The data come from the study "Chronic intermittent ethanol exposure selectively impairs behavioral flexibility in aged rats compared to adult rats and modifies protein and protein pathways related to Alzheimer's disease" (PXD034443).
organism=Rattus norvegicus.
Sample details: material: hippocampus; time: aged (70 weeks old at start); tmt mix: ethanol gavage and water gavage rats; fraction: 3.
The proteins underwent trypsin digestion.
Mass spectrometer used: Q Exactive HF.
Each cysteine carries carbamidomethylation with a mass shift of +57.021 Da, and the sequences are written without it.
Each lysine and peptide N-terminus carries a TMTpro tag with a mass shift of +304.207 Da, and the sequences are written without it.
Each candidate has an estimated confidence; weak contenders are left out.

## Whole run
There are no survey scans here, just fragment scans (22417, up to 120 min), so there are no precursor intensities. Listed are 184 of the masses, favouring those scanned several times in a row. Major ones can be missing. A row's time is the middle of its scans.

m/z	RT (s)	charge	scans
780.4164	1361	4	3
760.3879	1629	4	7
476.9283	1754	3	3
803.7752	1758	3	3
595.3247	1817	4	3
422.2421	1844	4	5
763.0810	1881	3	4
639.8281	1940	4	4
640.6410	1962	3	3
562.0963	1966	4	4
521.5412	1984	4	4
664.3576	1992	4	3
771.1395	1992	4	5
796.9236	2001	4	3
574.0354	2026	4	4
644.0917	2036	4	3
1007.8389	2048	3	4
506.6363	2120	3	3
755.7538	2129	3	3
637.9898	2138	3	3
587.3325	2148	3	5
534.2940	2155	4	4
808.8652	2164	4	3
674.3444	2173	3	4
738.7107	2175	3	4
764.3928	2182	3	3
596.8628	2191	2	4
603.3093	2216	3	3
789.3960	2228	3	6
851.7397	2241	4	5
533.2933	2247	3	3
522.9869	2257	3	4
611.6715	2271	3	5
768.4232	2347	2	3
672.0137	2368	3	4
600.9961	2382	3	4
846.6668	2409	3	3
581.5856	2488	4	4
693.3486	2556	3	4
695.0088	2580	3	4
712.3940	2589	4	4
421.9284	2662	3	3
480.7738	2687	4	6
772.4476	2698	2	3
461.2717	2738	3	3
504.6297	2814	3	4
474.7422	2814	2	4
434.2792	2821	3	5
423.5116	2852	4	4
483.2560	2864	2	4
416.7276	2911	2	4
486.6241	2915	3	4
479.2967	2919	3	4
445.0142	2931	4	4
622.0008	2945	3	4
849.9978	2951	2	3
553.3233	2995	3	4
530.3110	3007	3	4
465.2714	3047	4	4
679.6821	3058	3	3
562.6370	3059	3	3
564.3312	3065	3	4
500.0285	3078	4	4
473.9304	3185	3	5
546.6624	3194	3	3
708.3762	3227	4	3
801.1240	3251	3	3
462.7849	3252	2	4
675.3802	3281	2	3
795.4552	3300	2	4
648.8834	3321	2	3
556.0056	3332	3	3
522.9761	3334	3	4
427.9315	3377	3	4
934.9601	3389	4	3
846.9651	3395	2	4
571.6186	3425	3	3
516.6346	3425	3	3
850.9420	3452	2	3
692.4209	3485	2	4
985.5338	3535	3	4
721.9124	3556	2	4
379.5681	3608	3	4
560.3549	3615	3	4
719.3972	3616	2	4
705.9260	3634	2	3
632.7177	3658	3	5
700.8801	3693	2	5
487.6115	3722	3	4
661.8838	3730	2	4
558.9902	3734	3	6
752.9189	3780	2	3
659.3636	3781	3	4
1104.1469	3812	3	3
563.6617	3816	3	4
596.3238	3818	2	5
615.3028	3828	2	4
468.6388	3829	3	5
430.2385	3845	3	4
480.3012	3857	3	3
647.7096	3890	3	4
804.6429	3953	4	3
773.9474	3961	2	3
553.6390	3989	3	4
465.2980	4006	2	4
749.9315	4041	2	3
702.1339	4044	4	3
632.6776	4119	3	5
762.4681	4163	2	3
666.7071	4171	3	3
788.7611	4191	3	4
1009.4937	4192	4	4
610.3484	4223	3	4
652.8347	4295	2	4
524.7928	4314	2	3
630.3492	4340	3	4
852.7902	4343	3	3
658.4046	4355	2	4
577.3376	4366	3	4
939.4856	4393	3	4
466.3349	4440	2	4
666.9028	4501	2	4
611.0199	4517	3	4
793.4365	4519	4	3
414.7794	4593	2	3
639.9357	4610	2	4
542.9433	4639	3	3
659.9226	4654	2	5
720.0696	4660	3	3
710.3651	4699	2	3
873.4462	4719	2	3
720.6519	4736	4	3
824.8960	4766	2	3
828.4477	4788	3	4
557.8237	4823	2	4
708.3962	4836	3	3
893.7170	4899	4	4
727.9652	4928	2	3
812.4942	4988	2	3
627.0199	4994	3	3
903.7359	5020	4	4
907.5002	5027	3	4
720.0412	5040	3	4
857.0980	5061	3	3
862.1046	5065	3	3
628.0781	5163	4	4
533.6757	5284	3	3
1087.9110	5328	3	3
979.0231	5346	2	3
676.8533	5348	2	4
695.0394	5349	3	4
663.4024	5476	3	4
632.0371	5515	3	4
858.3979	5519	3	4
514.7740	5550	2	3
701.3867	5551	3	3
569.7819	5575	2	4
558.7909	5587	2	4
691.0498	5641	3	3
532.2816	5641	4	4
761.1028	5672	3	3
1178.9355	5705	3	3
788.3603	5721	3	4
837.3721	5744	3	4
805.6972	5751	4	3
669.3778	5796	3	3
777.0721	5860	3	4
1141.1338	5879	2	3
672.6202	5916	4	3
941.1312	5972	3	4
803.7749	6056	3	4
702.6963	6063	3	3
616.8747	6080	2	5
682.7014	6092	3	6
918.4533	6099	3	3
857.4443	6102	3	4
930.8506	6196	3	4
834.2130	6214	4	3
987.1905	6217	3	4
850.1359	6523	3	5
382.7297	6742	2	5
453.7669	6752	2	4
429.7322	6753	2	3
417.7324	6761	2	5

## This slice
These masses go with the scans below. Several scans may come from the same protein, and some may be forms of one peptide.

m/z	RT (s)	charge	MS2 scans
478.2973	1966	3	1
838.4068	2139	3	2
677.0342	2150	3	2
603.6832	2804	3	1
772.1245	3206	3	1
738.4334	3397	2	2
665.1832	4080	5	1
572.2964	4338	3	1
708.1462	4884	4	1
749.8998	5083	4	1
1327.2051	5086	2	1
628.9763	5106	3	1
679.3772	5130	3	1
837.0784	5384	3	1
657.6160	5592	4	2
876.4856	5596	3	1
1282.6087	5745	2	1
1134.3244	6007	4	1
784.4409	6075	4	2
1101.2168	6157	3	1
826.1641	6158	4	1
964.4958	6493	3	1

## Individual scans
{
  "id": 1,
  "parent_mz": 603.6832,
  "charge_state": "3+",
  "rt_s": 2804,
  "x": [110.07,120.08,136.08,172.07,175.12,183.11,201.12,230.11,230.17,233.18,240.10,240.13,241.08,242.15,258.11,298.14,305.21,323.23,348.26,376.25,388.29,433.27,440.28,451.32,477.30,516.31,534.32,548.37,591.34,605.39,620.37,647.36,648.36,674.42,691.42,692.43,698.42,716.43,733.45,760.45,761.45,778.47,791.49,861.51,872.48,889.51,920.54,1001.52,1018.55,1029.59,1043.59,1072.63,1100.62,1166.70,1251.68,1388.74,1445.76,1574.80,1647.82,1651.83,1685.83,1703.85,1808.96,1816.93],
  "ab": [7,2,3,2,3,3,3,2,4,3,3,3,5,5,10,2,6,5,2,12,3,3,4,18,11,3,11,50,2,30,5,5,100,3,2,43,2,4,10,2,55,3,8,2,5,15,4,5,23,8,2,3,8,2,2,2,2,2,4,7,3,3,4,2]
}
Best match: ATGNLQEVSGPK
Posterior probability: 99%
Could also be: none in contention
Labelled peaks: 172.07 internal-GN; 230.11 internal-QE-CO; 240.10 internal-QE-H2O; 242.15 internal-LQ; 258.11 internal-QE; 305.21 intact tag; 348.26 a1; 376.25 b1; 451.32 y1; 477.30 b2; 516.31 b3-H2O; 534.32 b3; 548.37 y2; 605.39 y3; 620.37 a4; 648.36 b4; 674.42 y4-H2O; 692.43 y4; 733.45 a5; 761.45 b5; 791.49 y5; 861.51 a6; 872.48 b6-NH3; 889.51 b6; 920.54 y6; 1001.52 b7-NH3; 1018.55 b7

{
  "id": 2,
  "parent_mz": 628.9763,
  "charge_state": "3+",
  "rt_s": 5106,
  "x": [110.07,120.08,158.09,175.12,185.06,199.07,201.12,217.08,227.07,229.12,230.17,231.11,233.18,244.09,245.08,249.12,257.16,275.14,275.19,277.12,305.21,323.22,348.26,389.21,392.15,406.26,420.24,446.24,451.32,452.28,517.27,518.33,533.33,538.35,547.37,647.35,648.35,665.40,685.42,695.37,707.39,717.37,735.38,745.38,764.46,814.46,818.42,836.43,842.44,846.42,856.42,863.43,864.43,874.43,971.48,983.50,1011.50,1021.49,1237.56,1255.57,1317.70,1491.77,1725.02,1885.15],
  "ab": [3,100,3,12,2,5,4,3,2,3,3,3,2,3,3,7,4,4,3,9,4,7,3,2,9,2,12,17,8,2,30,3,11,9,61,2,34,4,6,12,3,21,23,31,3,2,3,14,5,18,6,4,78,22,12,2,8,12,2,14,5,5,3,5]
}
Best match: DLDSEFEDLAGDVR
Posterior probability: 99%
Could also be: none in contention
Labelled peaks: 120.08 Imm-F; 158.09 y1-NH3; 175.12 y1; 199.07 internal-SE-H2O; 201.12 internal-LD-CO; 217.08 internal-SE; 227.07 internal-ED-H2O; 229.12 internal-LD; 244.09 internal-AGD; 245.08 internal-ED; 249.12 internal-EF-CO; 257.16 y2-NH3; 277.12 internal-EF; 305.21 intact tag; 389.21 y3; 392.15 internal-FED; 420.24 b1; 446.24 y4; 517.27 y5; 533.33 b2; 648.35 b3; 707.39 a4; 717.37 b4-H2O; 735.38 b4; 745.38 y7; 836.43 a5; 846.42 b5-H2O; 856.42 y8-H2O; 864.43 b5; 874.43 y8; 983.50 a6; 1011.50 b6; 1021.49 y9; 1237.56 y11; 1255.57 b8

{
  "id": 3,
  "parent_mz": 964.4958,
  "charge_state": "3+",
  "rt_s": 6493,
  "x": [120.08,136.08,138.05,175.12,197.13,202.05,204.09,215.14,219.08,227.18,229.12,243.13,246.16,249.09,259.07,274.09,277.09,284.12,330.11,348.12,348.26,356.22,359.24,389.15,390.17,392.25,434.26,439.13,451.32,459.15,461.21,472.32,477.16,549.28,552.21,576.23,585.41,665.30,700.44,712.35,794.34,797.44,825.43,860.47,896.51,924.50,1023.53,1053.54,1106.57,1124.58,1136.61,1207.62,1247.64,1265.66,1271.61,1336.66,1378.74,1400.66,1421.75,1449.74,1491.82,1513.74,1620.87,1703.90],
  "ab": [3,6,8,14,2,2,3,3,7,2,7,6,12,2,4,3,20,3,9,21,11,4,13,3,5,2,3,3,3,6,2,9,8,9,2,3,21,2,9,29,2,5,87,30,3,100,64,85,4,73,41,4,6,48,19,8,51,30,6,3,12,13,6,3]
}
Best match: EDYLVEAM(+15.99)EILELYCDLLLAR
Posterior probability: 99%
Could also be: none in contention
Labelled peaks: 136.08 Imm-Y; 175.12 y1; 215.14 internal-EI-CO; 219.08 internal-AM(+15.99); 227.18 internal-IL; 229.12 internal-VE; 243.13 internal-EI; 246.16 y2; 249.09 internal-M(+15.99)E-CO; 259.07 internal-M(+15.99)E-H2O; 277.09 internal-M(+15.99)E; 330.11 internal-EAM(+15.99)-H2O; 348.12 internal-EAM(+15.99); 356.22 internal-EIL; 359.24 y3; 389.15 internal-CDL; 390.17 internal-M(+15.99)EI; 434.26 b1; 439.13 internal-YCD; 461.21 internal-AM(+15.99)EI; 472.32 y4; 477.16 internal-EAM(+15.99)E; 549.28 b2; 552.21 internal-LYCD; 585.41 y5; 700.44 y6; 712.35 b3; 797.44 a4; 825.43 b4; 860.47 y7; 896.51 a5; 924.50 b5; 1023.53 y8; 1053.54 b6; 1106.57 b7-H2O; 1124.58 b7; 1136.61 y9; 1207.62 b8-CH4SO; 1247.64 y10-H2O; 1265.66 y10; 1271.61 b8; 1336.66 b9-CH4SO; 1378.74 y11; 1400.66 b9; 1449.74 b10-CH4SO; 1491.82 y12; 1513.74 b10; 1620.87 y13; 1703.90 y14-CH4SO

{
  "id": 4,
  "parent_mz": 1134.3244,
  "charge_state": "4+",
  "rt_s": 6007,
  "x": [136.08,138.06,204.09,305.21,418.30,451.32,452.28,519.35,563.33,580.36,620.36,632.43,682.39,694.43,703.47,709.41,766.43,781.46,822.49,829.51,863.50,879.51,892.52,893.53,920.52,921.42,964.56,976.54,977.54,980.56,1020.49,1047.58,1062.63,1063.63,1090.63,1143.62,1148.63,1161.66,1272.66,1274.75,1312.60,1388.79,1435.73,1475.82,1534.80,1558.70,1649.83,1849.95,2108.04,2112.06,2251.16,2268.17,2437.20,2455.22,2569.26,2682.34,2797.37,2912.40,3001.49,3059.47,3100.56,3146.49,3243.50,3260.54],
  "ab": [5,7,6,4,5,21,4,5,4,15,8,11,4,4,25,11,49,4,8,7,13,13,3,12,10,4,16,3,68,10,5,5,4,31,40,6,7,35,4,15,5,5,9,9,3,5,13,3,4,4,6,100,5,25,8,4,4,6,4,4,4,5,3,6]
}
Best match: LTLACGGIALNSFDDLNPDCLGHAGLVYEYTLGEEK
Posterior probability: 99%
Could also be: none in contention
Labelled peaks: 136.08 Imm-Y; 305.21 intact tag; 418.30 b1; 451.32 y1; 519.35 b2; 580.36 y2; 632.43 b3; 703.47 b4; 709.41 y3; 766.43 y4; 863.50 b5; 879.51 y5; 892.52 a6; 920.52 b6; 977.54 b7; 980.56 y6; 1020.49 y24+++; 1062.63 a8; 1090.63 b8; 1143.62 y7; 1161.66 b9; 1272.66 y8; 1274.75 b10; 1388.79 b11; 1435.73 y9; 1475.82 b12; 1534.80 y10; 2437.20 y19-H2O; 2455.22 y19; 2569.26 y20; 2682.34 y21; 2797.37 y22; 2912.40 y23; 3059.47 y24; 3146.49 y25; 3243.50 y26-NH3; 3260.54 y26

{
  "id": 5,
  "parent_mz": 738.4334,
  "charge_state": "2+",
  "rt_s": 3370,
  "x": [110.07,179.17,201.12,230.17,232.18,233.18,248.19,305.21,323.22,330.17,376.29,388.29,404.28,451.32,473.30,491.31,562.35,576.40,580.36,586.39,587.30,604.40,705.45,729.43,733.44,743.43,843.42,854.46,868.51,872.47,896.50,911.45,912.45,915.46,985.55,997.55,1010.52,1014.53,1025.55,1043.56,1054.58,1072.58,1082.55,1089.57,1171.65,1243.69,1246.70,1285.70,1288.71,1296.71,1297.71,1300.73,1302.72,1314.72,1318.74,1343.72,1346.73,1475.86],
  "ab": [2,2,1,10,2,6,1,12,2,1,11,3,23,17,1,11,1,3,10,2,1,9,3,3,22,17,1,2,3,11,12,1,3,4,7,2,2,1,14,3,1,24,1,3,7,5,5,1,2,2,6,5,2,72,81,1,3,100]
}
Best match: VSLEYEK
Posterior probability: 99%
Could also be: none in contention
Labelled peaks: 305.21 intact tag; 330.17 internal-SLE; 376.29 a1; 404.28 b1; 451.32 y1; 473.30 b2-H2O; 491.31 b2; 562.35 y2-H2O; 576.40 a3; 580.36 y2; 586.39 b3-H2O; 604.40 b3; 705.45 a4; 729.43 p-H2O++; 733.44 b4; 743.43 y3; 854.46 y4-H2O; 868.51 a5; 872.47 y4; 896.50 b5; 985.55 y5; 997.55 a6; 1025.55 b6; 1054.58 y6-H2O; 1072.58 y6; 1475.86 p

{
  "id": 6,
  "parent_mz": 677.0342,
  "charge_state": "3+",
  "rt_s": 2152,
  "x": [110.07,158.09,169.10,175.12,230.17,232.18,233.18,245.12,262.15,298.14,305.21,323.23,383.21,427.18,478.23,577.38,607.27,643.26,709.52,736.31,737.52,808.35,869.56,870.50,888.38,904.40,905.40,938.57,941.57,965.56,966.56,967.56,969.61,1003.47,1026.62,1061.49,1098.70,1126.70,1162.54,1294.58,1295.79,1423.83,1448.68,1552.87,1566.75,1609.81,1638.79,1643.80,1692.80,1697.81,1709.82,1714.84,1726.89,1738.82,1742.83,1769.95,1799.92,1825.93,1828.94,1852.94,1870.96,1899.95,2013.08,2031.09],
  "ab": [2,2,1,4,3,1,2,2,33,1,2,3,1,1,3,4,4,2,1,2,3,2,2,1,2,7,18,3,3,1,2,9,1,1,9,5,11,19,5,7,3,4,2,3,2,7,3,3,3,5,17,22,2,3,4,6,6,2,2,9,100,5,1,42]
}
Best match: KMTGVPAEETDSR
Posterior probability: 99%
Could also be: none in contention
Labelled peaks: 158.09 y1-NH3; 175.12 y1; 245.12 y2-NH3; 262.15 y2; 305.21 intact tag; 478.23 y4; 607.27 y5; 709.52 a1; 736.31 y6; 737.52 b1; 904.40 y8; 969.61 b3; 1003.47 y9; 1026.62 b4

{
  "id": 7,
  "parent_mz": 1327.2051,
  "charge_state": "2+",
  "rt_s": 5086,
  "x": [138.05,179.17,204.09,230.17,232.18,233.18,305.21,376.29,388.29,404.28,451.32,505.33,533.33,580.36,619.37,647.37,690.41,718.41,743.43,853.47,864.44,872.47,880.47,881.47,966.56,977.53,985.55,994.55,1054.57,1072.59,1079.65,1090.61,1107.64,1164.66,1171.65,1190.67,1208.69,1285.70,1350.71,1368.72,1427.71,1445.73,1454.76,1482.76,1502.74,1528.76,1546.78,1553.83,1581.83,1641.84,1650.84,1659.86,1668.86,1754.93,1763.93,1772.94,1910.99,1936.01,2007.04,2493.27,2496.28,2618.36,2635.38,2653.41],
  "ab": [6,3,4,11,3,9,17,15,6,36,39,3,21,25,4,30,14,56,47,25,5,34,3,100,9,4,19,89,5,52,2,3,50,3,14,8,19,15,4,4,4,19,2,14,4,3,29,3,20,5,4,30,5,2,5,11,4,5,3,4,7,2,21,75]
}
Relative to scan 5, this peptide measures about 1177.54 Da heavier. Recurring here: that scan's b1, y1, y2, y3, y4, y5 and y6. Shifted by that mass: that scan's b2 to 1668.86 (b12 here), b4 to 1910.99 (b14 here).
Best match: VENAYILTCNVSLEYEK
Posterior probability: 99%
Could also be: none in contention
Labelled peaks: 305.21 intact tag; 376.29 a1; 404.28 b1; 451.32 y1; 505.33 a2; 533.33 b2; 580.36 y2; 619.37 a3; 647.37 b3; 690.41 a4; 718.41 b4; 743.43 y3; 853.47 a5; 864.44 b5-NH3; 872.47 y4; 881.47 b5; 966.56 a6; 977.53 b6-NH3; 985.55 y5; 994.55 b6; 1054.57 y6-H2O; 1072.59 y6; 1079.65 a7; 1090.61 b7-NH3; 1107.64 b7; 1171.65 y7; 1190.67 b8-H2O; 1208.69 b8; 1285.70 y8; 1350.71 b9-H2O; 1368.72 b9; 1427.71 y9-H2O; 1445.73 y9; 1454.76 a10; 1482.76 b10; 1528.76 y10-H2O; 1546.78 y10; 1553.83 a11; 1581.83 b11; 1641.84 y11-H2O; 1650.84 b12-H2O; 1659.86 y11; 1668.86 b12; 1754.93 y12-H2O; 1763.93 b13-H2O; 1772.94 y12; 1910.99 b14; 1936.01 y13; 2007.04 y14; 2653.41 p

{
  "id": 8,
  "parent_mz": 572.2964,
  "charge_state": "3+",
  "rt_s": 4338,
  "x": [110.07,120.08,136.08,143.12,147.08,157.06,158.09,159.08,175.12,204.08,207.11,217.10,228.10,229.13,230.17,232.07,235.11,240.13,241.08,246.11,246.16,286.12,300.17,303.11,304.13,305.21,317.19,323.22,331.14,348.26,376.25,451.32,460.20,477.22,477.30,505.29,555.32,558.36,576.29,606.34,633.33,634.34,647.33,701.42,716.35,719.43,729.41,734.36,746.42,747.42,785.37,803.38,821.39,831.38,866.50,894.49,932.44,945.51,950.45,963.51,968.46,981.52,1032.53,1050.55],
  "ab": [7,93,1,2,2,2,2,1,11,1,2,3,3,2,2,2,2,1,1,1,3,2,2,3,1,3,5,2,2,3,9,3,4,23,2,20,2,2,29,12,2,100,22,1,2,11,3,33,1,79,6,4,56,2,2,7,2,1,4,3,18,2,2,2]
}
Best match: AEELFSSAVCAAR
Posterior probability: 99%
Could also be: none in contention
Labelled peaks: 120.08 Imm-F; 158.09 y1-NH3; 159.08 internal-SA; 175.12 y1; 204.08 internal-CA-CO; 207.11 internal-FS-CO; 217.10 internal-FS-H2O; 228.10 internal-SSA-H2O; 229.13 y2-NH3; 232.07 internal-CA; 235.11 internal-FS; 246.11 internal-SSA; 246.16 y2; 300.17 y3-NH3; 303.11 internal-CAA; 305.21 intact tag; 317.19 y3; 331.14 internal-AVC; 348.26 a1; 376.25 b1; 460.20 y4-NH3; 477.22 y4; 477.30 a2; 505.29 b2; 576.29 y5; 606.34 a3; 634.34 b3; 647.33 y6; 716.35 y7-H2O; 719.43 a4; 729.41 b4-H2O; 734.36 y7; 747.42 b4; 803.38 y8-H2O; 821.39 y8; 866.50 a5; 894.49 b5; 950.45 y9-H2O; 963.51 b6-H2O; 968.46 y9; 981.52 b6; 1050.55 b7-H2O

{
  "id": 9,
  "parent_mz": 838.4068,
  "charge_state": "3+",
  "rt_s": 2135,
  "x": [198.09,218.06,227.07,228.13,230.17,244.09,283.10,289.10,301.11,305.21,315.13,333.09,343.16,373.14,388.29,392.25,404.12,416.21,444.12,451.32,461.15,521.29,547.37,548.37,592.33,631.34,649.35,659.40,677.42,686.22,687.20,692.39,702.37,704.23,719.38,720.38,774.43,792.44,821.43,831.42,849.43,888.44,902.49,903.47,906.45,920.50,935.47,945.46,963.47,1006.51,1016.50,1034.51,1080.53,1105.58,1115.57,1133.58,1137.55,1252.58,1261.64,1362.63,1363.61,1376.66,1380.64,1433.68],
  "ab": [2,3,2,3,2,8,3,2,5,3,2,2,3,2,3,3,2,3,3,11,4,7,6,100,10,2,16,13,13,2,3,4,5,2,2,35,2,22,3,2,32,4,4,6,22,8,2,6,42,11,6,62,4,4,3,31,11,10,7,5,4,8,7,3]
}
Best match: SEAGAEGGAVQN(+0.98)GCQDEPK
Posterior probability: 99%
Could also be: none in contention
Labelled peaks: 218.06 internal-GC; 228.13 internal-VQ; 244.09 internal-QN(+0.98); 289.10 internal-CQ; 301.11 internal-QN(+0.98)G; 305.21 intact tag; 315.13 internal-GAEG; 333.09 internal-N(+0.98)GC; 343.16 internal-VQN(+0.98); 373.14 internal-QDE; 392.25 b1; 404.12 internal-CQD; 451.32 y1; 461.15 internal-QN(+0.98)GC; 521.29 b2; 548.37 y2; 592.33 b3; 631.34 b4-H2O; 649.35 b4; 659.40 y3-H2O; 677.42 y3; 692.39 a5; 702.37 b5-H2O; 720.38 b5; 774.43 y4-H2O; 792.44 y4; 821.43 a6; 831.42 b6-H2O; 849.43 b6; 888.44 b7-H2O; 902.49 y5-H2O; 903.47 y5-NH3; 906.45 b7; 920.50 y5; 935.47 a8; 945.46 b8-H2O; 963.47 b8; 1006.51 a9; 1016.50 b9-H2O; 1034.51 b9; 1080.53 y6; 1105.58 a10; 1115.57 b10-H2O; 1133.58 b10; 1137.55 y7; 1252.58 y8; 1261.64 b11; 1362.63 y9-H2O; 1363.61 y9-NH3; 1376.66 b12; 1380.64 y9; 1433.68 b13

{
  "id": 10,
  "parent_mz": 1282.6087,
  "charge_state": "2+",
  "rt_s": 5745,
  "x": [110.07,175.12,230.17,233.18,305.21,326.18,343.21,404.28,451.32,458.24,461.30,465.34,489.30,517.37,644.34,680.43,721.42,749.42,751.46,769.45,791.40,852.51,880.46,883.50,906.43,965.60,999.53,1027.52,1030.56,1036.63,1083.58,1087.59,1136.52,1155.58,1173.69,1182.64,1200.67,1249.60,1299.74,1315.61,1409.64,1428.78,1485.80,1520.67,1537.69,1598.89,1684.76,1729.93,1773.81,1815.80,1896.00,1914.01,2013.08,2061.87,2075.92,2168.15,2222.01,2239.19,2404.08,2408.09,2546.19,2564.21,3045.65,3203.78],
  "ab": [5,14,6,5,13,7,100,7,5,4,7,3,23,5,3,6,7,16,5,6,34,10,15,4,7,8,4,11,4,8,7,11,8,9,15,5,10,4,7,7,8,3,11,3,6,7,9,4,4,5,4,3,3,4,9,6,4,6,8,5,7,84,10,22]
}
Best match: PSPYMFQCITEDFSVDPAR
Posterior probability: 99%
Could also be: none in contention
Labelled peaks: 175.12 y1; 305.21 intact tag; 326.18 y3-NH3; 343.21 y3; 458.24 y4; 461.30 a2; 489.30 b2; 644.34 y6; 721.42 a4; 749.42 b4; 791.40 y7; 880.46 b5; 906.43 y8; 999.53 a6; 1027.52 b6; 1136.52 y10; 1155.58 b7; 1249.60 y11; 1315.61 b8; 1409.64 y12; 1520.67 y13-NH3; 1537.69 y13; 1684.76 y14; 1773.81 b12; 1815.80 y15; 2075.92 y17; 2222.01 b16; 2564.21 p

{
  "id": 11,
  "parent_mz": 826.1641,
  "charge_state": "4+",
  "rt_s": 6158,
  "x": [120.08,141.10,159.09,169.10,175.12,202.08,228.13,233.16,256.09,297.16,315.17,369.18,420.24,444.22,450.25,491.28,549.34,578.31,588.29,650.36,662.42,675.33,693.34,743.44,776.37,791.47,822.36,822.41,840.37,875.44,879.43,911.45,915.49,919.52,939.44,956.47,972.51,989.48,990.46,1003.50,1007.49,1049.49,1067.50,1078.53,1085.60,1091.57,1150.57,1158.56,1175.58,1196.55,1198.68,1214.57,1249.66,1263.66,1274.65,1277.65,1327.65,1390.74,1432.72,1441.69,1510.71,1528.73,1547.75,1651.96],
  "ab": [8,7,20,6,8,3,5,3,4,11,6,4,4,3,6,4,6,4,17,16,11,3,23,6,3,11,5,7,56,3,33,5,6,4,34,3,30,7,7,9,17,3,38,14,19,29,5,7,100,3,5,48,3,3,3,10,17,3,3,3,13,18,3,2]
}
Best match: DASDM(+15.99)VQFINSILDGTVPAQGGDSIFQR
Posterior probability: 99%
Could also be: none in contention
Labelled peaks: 120.08 Imm-F; 141.10 internal-PA-CO; 169.10 internal-PA; 175.12 y1; 202.08 internal-NS; 228.13 internal-VQ; 297.16 internal-PAQ; 315.17 internal-INS; 420.24 b1; 450.25 y3; 491.28 b2; 578.31 b3; 588.29 y11++; 650.36 y5; 675.33 b4-H2O; 693.34 b4; 776.37 b5-CH4SO; 822.36 b5-H2O; 822.41 y7; 840.37 b5; 875.44 b6-CH4SO; 879.43 y8; 911.45 a6; 939.44 b6; 989.48 y9-H2O; 990.46 y9-NH3; 1003.50 b7-CH4SO; 1007.49 y9; 1049.49 b7-H2O; 1067.50 b7; 1078.53 y10; 1150.57 b8-CH4SO; 1158.56 y11-NH3; 1175.58 y11; 1196.55 b8-H2O; 1214.57 b8; 1263.66 b9-CH4SO; 1274.65 y12; 1327.65 b9; 1432.72 y14; 1441.69 b10; 1510.71 b11-H2O; 1528.73 b11; 1547.75 y15

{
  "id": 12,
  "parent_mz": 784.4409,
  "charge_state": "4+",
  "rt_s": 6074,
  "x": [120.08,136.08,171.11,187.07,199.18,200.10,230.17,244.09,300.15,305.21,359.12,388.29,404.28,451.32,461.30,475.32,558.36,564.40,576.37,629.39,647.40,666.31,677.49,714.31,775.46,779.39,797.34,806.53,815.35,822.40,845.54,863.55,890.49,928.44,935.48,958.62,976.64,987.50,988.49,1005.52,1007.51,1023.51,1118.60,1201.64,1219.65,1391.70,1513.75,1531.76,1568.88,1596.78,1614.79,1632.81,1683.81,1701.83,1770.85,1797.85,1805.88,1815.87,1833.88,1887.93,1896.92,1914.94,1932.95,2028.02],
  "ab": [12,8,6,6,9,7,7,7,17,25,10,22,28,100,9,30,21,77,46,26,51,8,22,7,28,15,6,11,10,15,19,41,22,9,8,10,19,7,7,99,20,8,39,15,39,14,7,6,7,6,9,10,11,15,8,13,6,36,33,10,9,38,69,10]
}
Best match: VATAQDDITGDGT(-18.01)TSNVLIIGELLK
Posterior probability: 55%
Could also be: VATAQDDITGDGTT(-18.01)SNVLIIGELLK (confidence 15%); VATAQDDITGDGTTS(-18.01)NVLIIGELLK (confidence 5%); VATAQDDITGD(-18.01)GTTSNVLIIGELLK (confidence 5%); other (confidence 20%)
Positional isomers that this scan does not fully resolve.
Labelled peaks (best match): 171.11 internal-IG; 187.07 internal-GE; 200.10 internal-AQ; 244.09 internal-QD; 300.15 internal-IGE; 305.21 intact tag; 359.12 internal-QDD; 404.28 b1; 451.32 y1; 475.32 b2; 558.36 b3-H2O; 564.40 y2; 576.37 b3; 629.39 b4-H2O; 647.40 b4; 677.49 y3; 775.46 b5; 806.53 y4; 845.54 y5-H2O; 863.55 y5; 890.49 b6; 958.62 y6-H2O; 976.64 y6; 987.50 b7-H2O; 988.49 b7-NH3; 1005.52 b7; 1118.60 b8; 1201.64 b9-H2O; 1219.65 b9; 1391.70 b11; 1513.75 b13-H2O; 1531.76 b13; 1614.79 b14-H2O; 1632.81 b14; 1701.83 b15-H2O; 1805.88 a16; 1815.87 b16-H2O; 1833.88 b16; 1914.94 b17-H2O; 1932.95 b17; 2028.02 b18-H2O

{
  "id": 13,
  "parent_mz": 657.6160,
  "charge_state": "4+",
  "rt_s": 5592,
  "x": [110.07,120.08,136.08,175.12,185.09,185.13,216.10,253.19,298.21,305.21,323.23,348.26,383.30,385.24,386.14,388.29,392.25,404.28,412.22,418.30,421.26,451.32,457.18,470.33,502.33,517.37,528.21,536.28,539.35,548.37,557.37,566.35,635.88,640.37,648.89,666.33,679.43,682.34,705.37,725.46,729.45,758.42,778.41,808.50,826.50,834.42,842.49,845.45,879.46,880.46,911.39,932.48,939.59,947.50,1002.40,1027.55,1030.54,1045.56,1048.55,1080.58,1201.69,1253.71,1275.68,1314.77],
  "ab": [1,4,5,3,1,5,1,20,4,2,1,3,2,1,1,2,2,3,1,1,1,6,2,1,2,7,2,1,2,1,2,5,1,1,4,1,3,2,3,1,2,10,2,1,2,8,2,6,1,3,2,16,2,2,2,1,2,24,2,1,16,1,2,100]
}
Best match: SPTDEITNLVPSVQYLDK
Posterior probability: 90%
Could also be: none in contention
Labelled peaks: 136.08 Imm-Y; 305.21 intact tag; 392.25 b1; 451.32 y1; 566.35 y2; 679.43 y3; 705.37 b4; 834.42 b5; 842.49 y4; 947.50 b6; 1030.54 b7-H2O; 1048.55 b7; 1253.71 y8; 1275.68 b9
Further peaks fit a co-eluting peptide: VIPDCSLTLEDFVR, 3+, precursor 656.69. Ions: 175.12 y1; 421.26 y3; 517.37 b2; 536.28 y4; 729.45 b4; 778.41 y6; 879.46 y7

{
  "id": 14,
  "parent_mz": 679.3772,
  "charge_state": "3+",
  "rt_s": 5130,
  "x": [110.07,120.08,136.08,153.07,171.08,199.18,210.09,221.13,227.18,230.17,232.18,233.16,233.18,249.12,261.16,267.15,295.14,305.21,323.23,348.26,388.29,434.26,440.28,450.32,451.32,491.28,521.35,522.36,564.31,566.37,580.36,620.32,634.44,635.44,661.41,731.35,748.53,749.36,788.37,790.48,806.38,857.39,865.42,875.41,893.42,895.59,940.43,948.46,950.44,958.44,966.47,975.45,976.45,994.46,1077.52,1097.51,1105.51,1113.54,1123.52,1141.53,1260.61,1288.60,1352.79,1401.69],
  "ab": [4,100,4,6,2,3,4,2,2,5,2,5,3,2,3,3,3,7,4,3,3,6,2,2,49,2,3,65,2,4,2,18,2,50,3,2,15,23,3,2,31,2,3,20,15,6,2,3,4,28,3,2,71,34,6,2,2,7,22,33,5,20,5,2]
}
Best match: EGEEGSTFFILAK
Posterior probability: 99%
Could also be: none in contention
Labelled peaks: 120.08 Imm-F; 199.18 internal-IL-CO; 221.13 internal-TF-CO; 227.18 internal-IL; 233.16 internal-FI-CO; 249.12 internal-TF; 261.16 internal-FI; 267.15 internal-FF-CO; 295.14 internal-FF; 305.21 intact tag; 434.26 b1; 451.32 y1; 491.28 b2; 522.36 y2; 620.32 b3; 635.44 y3; 731.35 b4-H2O; 748.53 y4; 749.36 b4; 788.37 b5-H2O; 806.38 b5; 865.42 a6; 875.41 b6-H2O; 893.42 b6; 895.59 y5; 966.47 a7; 976.45 b7-H2O; 994.46 b7; 1113.54 a8; 1123.52 b8-H2O; 1141.53 b8; 1260.61 a9; 1288.60 b9; 1401.69 b10

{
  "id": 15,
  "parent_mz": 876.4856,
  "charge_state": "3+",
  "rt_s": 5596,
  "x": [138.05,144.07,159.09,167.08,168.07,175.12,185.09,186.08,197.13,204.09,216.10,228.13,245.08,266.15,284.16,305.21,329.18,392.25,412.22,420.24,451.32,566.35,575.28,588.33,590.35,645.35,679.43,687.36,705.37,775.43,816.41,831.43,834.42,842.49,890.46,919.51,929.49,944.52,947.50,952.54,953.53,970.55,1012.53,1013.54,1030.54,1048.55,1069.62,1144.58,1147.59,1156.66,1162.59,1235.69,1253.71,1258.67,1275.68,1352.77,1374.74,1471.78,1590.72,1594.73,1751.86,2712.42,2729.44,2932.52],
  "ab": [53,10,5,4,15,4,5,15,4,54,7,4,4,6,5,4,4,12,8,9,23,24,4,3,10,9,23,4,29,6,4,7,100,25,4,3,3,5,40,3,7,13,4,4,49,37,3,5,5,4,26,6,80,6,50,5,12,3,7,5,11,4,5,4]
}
Same neutral mass as scan 13, at another charge and at about the same time. Shared peaks include that scan's b6, b7, b9, y1, y2, y3, y4 and y8.
Best match: SPTDEITNLVPSVQYLDK
Posterior probability: 99%
Could also be: none in contention
Labelled peaks: 167.08 internal-PS-H2O; 185.09 internal-PS; 197.13 internal-VP; 216.10 internal-TN; 228.13 internal-NL; 245.08 internal-DE; 266.15 internal-VPS-H2O; 284.16 internal-VPS; 305.21 intact tag; 329.18 internal-ITN; 392.25 b1; 412.22 internal-PSVQ; 451.32 y1; 566.35 y2; 575.28 internal-PSVQY; 590.35 b3; 679.43 y3; 687.36 b4-H2O; 705.37 b4; 816.41 b5-H2O; 834.42 b5; 842.49 y4; 919.51 a6; 929.49 b6-H2O; 947.50 b6; 952.54 y5-H2O; 953.53 y5-NH3; 970.55 y5; 1030.54 b7-H2O; 1048.55 b7; 1069.62 y6; 1144.58 b8-H2O; 1156.66 y7; 1162.59 b8; 1235.69 y8-H2O; 1253.71 y8; 1275.68 b9; 1352.77 y9; 1374.74 b10

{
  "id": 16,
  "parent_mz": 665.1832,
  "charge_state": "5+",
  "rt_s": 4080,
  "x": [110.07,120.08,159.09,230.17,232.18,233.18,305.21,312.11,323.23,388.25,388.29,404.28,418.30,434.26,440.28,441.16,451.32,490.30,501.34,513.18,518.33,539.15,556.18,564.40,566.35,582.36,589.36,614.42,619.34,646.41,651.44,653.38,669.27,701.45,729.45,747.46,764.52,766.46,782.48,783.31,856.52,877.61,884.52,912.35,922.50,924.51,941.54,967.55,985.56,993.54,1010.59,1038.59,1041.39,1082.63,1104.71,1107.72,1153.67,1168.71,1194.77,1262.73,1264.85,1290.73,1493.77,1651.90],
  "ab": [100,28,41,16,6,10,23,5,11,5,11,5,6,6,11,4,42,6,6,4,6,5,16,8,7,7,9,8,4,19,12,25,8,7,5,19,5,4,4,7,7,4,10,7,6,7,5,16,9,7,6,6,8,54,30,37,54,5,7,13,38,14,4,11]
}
Best match: EKTDAHFVDVIKEDSLMK
Posterior probability: 90%
Could also be: none in contention
Labelled peaks: 110.07 Imm-H; 120.08 Imm-F; 305.21 intact tag; 434.26 b1; 451.32 y1; 582.36 y2; 782.48 y4; 884.52 y10-H2O++; 1082.63 b4; 1153.67 b5; 1262.73 a6; 1290.73 b6; 1651.90 b9

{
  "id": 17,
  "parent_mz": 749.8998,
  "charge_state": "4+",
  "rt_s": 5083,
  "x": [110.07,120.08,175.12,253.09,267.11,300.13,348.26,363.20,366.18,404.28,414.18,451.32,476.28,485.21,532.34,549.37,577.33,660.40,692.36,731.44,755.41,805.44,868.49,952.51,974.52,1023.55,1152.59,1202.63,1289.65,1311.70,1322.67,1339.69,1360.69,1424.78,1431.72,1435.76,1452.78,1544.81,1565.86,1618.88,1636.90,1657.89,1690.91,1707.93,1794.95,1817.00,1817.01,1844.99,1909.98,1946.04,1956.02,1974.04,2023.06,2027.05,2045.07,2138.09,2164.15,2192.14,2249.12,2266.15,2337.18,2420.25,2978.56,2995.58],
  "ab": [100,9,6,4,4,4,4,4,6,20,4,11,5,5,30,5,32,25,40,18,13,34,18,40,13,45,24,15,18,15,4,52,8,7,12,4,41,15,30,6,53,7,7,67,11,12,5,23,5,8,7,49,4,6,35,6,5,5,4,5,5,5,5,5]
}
Best match: VQQAQDLDHIIAAHEAFLDTITSR
Posterior probability: 99%
Could also be: none in contention
Labelled peaks: 110.07 Imm-H; 120.08 Imm-F; 175.12 y1; 253.09 internal-DH; 267.11 internal-HE; 363.20 y3; 366.18 internal-LDH; 404.28 b1; 476.28 y4; 485.21 internal-HEAF; 532.34 b2; 577.33 y5; 660.40 b3; 692.36 y6; 731.44 b4; 805.44 y7; 952.51 y8; 974.52 b6; 1023.55 y9; 1152.59 y10; 1202.63 b8; 1289.65 y11; 1311.70 a9; 1322.67 b9-NH3; 1339.69 b9; 1360.69 y12; 1424.78 a10; 1431.72 y13; 1435.76 b10-NH3; 1452.78 b10; 1544.81 y14; 1565.86 b11; 1618.88 b12-H2O; 1636.90 b12; 1657.89 y15; 1690.91 b13-NH3; 1707.93 b13; 1794.95 y16; 1817.00 a14; 1844.99 b14; 1909.98 y17; 1946.04 a15; 1956.02 b15-H2O; 1974.04 b15; 2023.06 y18; 2027.05 b16-H2O; 2045.07 b16; 2138.09 y19; 2164.15 a17; 2192.14 b17; 2249.12 y20-NH3; 2266.15 y20; 2337.18 y21; 2420.25 b19

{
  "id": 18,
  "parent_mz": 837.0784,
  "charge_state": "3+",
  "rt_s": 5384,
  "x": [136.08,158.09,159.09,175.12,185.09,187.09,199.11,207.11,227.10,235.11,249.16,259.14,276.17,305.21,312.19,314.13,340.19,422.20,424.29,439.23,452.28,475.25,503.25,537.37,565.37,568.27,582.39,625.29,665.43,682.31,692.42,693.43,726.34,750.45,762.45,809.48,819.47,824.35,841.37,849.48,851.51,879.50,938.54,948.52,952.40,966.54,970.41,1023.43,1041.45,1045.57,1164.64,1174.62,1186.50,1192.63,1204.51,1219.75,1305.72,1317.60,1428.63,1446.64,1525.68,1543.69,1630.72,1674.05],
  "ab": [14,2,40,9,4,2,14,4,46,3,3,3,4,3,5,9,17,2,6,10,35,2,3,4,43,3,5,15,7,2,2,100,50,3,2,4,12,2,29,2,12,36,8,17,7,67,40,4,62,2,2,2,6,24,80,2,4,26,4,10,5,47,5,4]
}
Best match: FIQWSPEIYAEDTGEYTR
Posterior probability: 99%
Could also be: none in contention
Labelled peaks: 136.08 Imm-Y; 158.09 y1-NH3; 159.09 Imm-W; 175.12 y1; 185.09 internal-SP; 199.11 internal-PE-CO; 207.11 internal-YA-CO; 227.10 internal-PE; 235.11 internal-YA; 259.14 y2-NH3; 276.17 y2; 305.21 intact tag; 314.13 internal-SPE; 340.19 internal-PEI; 422.20 y3-NH3; 424.29 a1; 439.23 y3; 452.28 b1; 503.25 internal-PEIY; 537.37 a2; 565.37 b2; 568.27 y4; 625.29 y5; 665.43 a3; 693.43 b3; 726.34 y6; 824.35 y7-NH3; 841.37 y7; 851.51 a4; 879.50 b4; 938.54 a5; 948.52 b5-H2O; 952.40 y8-H2O; 966.54 b5; 970.41 y8; 1023.43 y9-H2O; 1041.45 y9; 1045.57 b6-H2O; 1164.64 a7; 1174.62 b7-H2O; 1186.50 y10-H2O; 1192.63 b7; 1204.51 y10; 1305.72 b8; 1317.60 y11; 1428.63 y12-H2O; 1446.64 y12; 1525.68 y13-H2O; 1543.69 y13; 1630.72 y14

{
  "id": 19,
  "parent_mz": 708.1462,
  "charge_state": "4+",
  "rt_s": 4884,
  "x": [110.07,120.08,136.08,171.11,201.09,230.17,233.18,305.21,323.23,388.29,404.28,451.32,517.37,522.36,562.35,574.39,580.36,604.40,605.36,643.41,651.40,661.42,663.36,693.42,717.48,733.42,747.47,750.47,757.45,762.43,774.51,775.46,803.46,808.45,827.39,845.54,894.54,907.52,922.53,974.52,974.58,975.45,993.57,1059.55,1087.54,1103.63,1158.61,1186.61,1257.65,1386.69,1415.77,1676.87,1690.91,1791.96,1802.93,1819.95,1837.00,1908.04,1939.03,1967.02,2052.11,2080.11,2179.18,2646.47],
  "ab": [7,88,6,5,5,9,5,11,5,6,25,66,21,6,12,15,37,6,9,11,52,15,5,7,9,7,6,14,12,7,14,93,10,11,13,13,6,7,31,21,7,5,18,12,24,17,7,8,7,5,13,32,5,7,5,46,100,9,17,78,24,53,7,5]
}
Best match: VIGSNFAPTVERDEFLVAEK
Posterior probability: 99%
Could also be: none in contention
Labelled peaks: 120.08 Imm-F; 171.11 internal-IG; 201.09 internal-AE; 305.21 intact tag; 404.28 b1; 451.32 y1; 517.37 b2; 562.35 y2-H2O; 574.39 b3; 580.36 y2; 643.41 b4-H2O; 651.40 y3; 661.42 b4; 747.47 a5; 750.47 y4; 757.45 b5-H2O; 775.46 b5; 845.54 y5-H2O; 894.54 a6; 922.53 b6; 993.57 b7; 1690.91 b13; 1791.96 a14; 1802.93 b14-NH3; 1819.95 b14; 1837.00 y13; 1908.04 y14; 1939.03 a15; 1967.02 b15; 2052.11 a16; 2080.11 b16; 2179.18 b17

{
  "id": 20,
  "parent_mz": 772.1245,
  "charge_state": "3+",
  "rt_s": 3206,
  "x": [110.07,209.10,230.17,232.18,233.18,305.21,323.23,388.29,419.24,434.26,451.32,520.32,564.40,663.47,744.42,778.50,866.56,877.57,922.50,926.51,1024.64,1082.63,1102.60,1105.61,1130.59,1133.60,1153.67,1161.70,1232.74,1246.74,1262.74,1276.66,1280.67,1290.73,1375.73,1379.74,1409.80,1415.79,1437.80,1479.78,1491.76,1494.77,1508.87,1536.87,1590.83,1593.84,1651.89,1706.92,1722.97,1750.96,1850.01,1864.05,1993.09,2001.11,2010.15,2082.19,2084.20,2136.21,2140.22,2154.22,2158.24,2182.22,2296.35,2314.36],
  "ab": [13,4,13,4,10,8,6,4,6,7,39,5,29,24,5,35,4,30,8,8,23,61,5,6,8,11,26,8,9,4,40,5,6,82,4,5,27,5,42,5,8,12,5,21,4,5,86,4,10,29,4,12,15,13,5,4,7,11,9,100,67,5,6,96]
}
Against scan 16, this peptide measures about 1007.53 Da lighter. Shared peaks include scan 16's b1, b4, b5, b6, b9 and y1.
Best match: EKTDAHFVDVIK
Posterior probability: 99%
Could also be: none in contention
Labelled peaks: 110.07 Imm-H; 209.10 internal-AH; 305.21 intact tag; 434.26 b1; 451.32 y1; 564.40 y2; 663.47 y3; 778.50 y4; 866.56 b2; 877.57 y5; 1024.64 y6; 1082.63 b4; 1153.67 b5; 1161.70 y7; 1232.74 y8; 1262.74 a6; 1290.73 b6; 1409.80 a7; 1437.80 b7; 1508.87 a8; 1536.87 b8; 1651.89 b9; 1722.97 a10; 1750.96 b10; 1864.05 b11; 2314.36 p

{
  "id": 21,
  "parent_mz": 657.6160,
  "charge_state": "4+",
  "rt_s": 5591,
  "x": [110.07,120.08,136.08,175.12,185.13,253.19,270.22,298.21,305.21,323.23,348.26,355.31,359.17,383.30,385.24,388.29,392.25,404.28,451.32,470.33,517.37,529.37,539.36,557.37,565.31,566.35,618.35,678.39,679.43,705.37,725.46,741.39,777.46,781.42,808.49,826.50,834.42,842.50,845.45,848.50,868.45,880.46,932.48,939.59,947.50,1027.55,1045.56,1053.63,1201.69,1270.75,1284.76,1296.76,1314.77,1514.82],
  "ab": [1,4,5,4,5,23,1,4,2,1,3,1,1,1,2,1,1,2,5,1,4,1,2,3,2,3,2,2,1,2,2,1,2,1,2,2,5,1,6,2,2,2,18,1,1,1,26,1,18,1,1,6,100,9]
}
The same precursor as scan 13 and at about the same time. Recurring here: that scan's b1, b4, b5, b6, y1, y2, y3 and y4.
Best match: SPTDEITNLVPSVQYLDK
Posterior probability: 90%
Could also be: none in contention
Labelled peaks: 136.08 Imm-Y; 305.21 intact tag; 392.25 b1; 451.32 y1; 566.35 y2; 618.35 y8-H2O++; 679.43 y3; 705.37 b4; 834.42 b5; 842.50 y4; 947.50 b6

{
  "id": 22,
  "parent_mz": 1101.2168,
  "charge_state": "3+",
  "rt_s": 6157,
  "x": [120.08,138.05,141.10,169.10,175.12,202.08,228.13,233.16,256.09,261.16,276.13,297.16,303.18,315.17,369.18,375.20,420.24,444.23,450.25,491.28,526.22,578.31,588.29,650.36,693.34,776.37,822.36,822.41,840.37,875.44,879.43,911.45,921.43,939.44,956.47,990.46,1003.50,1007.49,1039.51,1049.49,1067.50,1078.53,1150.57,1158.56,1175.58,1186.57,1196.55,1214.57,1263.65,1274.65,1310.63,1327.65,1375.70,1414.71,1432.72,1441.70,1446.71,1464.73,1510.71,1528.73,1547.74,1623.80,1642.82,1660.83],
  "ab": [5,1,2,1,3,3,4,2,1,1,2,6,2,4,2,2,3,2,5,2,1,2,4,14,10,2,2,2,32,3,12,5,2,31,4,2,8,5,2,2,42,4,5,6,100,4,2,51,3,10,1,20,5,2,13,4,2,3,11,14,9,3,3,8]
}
Same neutral mass as scan 11, at another charge and at about the same time. The peaks in common include that scan's y8, y9, y10, y11, y11++, y12, y14 and y15.
Best match: DASDM(+15.99)VQFINSILDGTVPAQGGDSIFQR
Posterior probability: 99%
Could also be: none in contention
Labelled peaks: 120.08 Imm-F; 141.10 internal-PA-CO; 169.10 internal-PA; 175.12 y1; 202.08 internal-NS; 228.13 internal-VQ; 233.16 internal-FI-CO; 261.16 internal-FI; 276.13 internal-QF; 297.16 internal-PAQ; 303.18 y2; 315.17 internal-INS; 375.20 internal-VQF; 420.24 b1; 450.25 y3; 491.28 b2; 526.22 internal-PAQGGD; 578.31 b3; 588.29 y11++; 650.36 y5; 693.34 b4; 776.37 b5-CH4SO; 822.36 b5-H2O; 822.41 y7; 840.37 b5; 875.44 b6-CH4SO; 879.43 y8; 911.45 a6; 921.43 b6-H2O; 939.44 b6; 990.46 y9-NH3; 1003.50 b7-CH4SO; 1007.49 y9; 1039.51 a7; 1049.49 b7-H2O; 1067.50 b7; 1078.53 y10; 1150.57 b8-CH4SO; 1158.56 y11-NH3; 1175.58 y11; 1186.57 a8; 1196.55 b8-H2O; 1214.57 b8; 1263.65 b9-CH4SO; 1274.65 y12; 1310.63 b9-NH3; 1327.65 b9; 1375.70 y13; 1414.71 y14-H2O; 1432.72 y14; 1441.70 b10; 1464.73 b11-CH4SO; 1510.71 b11-H2O; 1528.73 b11; 1547.74 y15; 1623.80 b12-H2O; 1642.82 y16-H2O; 1660.83 y16

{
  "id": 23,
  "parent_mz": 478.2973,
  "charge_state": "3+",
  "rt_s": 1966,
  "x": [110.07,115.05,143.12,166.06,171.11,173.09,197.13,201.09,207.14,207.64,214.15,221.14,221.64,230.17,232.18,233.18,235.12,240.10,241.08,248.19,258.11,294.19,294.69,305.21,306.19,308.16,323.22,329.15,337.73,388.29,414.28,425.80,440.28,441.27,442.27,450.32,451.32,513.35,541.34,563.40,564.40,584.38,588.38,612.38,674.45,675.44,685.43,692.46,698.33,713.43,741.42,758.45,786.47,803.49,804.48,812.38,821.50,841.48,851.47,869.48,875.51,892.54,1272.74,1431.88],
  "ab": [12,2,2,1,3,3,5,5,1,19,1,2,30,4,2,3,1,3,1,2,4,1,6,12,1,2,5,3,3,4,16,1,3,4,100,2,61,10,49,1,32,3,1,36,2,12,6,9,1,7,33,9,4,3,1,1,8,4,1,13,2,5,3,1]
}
Best match: HVAEQLK
Posterior probability: 99%
Could also be: none in contention
Labelled peaks: 110.07 Imm-H; 143.12 internal-VA-CO; 171.11 internal-VA; 173.09 internal-AE-CO; 201.09 internal-AE; 221.64 b1++; 240.10 internal-EQ-H2O; 258.11 internal-EQ; 305.21 intact tag; 329.15 internal-AEQ; 414.28 a1; 442.27 b1; 451.32 y1; 513.35 a2; 541.34 b2; 564.40 y2; 584.38 a3; 612.38 b3; 674.45 y3-H2O; 675.44 y3-NH3; 692.46 y3; 713.43 a4; 741.42 b4; 803.49 y4-H2O; 804.48 y4-NH3; 821.50 y4; 841.48 a5; 851.47 b5-H2O; 869.48 b5; 875.51 y5-NH3; 892.54 y5

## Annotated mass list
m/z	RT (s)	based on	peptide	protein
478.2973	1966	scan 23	HVAEQLK	Adcy9
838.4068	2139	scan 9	SEAGAEGGAVQN(+0.98)GCQDEPK	Adcy9
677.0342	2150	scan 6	KMTGVPAEETDSR	Oxr1
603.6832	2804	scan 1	ATGNLQEVSGPK	Oxr1
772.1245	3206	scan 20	EKTDAHFVDVIK	Adcy9
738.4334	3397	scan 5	VSLEYEK	Cct6a
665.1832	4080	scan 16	EKTDAHFVDVIKEDSLMK	Adcy9
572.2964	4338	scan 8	AEELFSSAVCAAR	Pdxp
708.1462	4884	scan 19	VIGSNFAPTVERDEFLVAEK	Tubgcp3
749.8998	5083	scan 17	VQQAQDLDHIIAAHEAFLDTITSR	Tubgcp3
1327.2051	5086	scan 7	VENAYILTCNVSLEYEK	Cct6a
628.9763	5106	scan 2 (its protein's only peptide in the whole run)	DLDSEFEDLAGDVR	Pdzd8 (rests on one peptide)
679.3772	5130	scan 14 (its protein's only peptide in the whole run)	EGEEGSTFFILAK	Prkg2 (rests on one peptide)
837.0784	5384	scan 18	FIQWSPEIYAEDTGEYTR	Oxr1
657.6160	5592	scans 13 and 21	SPTDEITNLVPSVQYLDK	Adcy9
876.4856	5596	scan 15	SPTDEITNLVPSVQYLDK	Adcy9
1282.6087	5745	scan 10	PSPYMFQCITEDFSVDPAR	Pdxp
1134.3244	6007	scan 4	LTLACGGIALNSFDDLNPDCLGHAGLVYEYTLGEEK	Cct6a
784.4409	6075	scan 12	VATAQDDITGDGT(-18.01)TSNVLIIGELLK (site uncertain)	Cct6a
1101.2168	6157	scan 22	DASDM(+15.99)VQFINSILDGTVPAQGGDSIFQR	Tmx3
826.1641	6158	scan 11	DASDM(+15.99)VQFINSILDGTVPAQGGDSIFQR	Tmx3
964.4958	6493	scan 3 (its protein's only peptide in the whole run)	EDYLVEAM(+15.99)EILELYCDLLLAR	Ist1 (rests on one peptide)

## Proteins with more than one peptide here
- Scans 1, 6 and 18: 3 peptides of Oxidation resistance protein 1 (Oxr1, Q4V8B0). These scans cover residues 296-308, 420-431 and 599-616 of its 839 residues.
- Scans 4, 5, 7 and 12: 4 peptides of T-complex protein 1 subunit zeta (Cct6a, F7ELS2). These scans cover residues 80-104, 225-241 and 356-391 of its 563 residues.
- Scans 8 and 10: 2 peptides of Chronophin (Pdxp, Q8VD52). These scans cover residues 82-94 and 210-228 of its 309 residues.
- Scans 9, 13, 15, 16, 20, 21 and 23: 5 peptides of Adenylate cyclase type 9 (Adcy9, M0R5U4). These scans cover residues 641-659, 741-758, 1059-1065 and 1293-1310 of its 1373 residues.
- Scans 17 and 19: 2 peptides of Tubulin gamma complex component 3 (Tubgcp3, A0A8I6GLP6). These scans cover residues 38-57 and 766-789 of its 935 residues.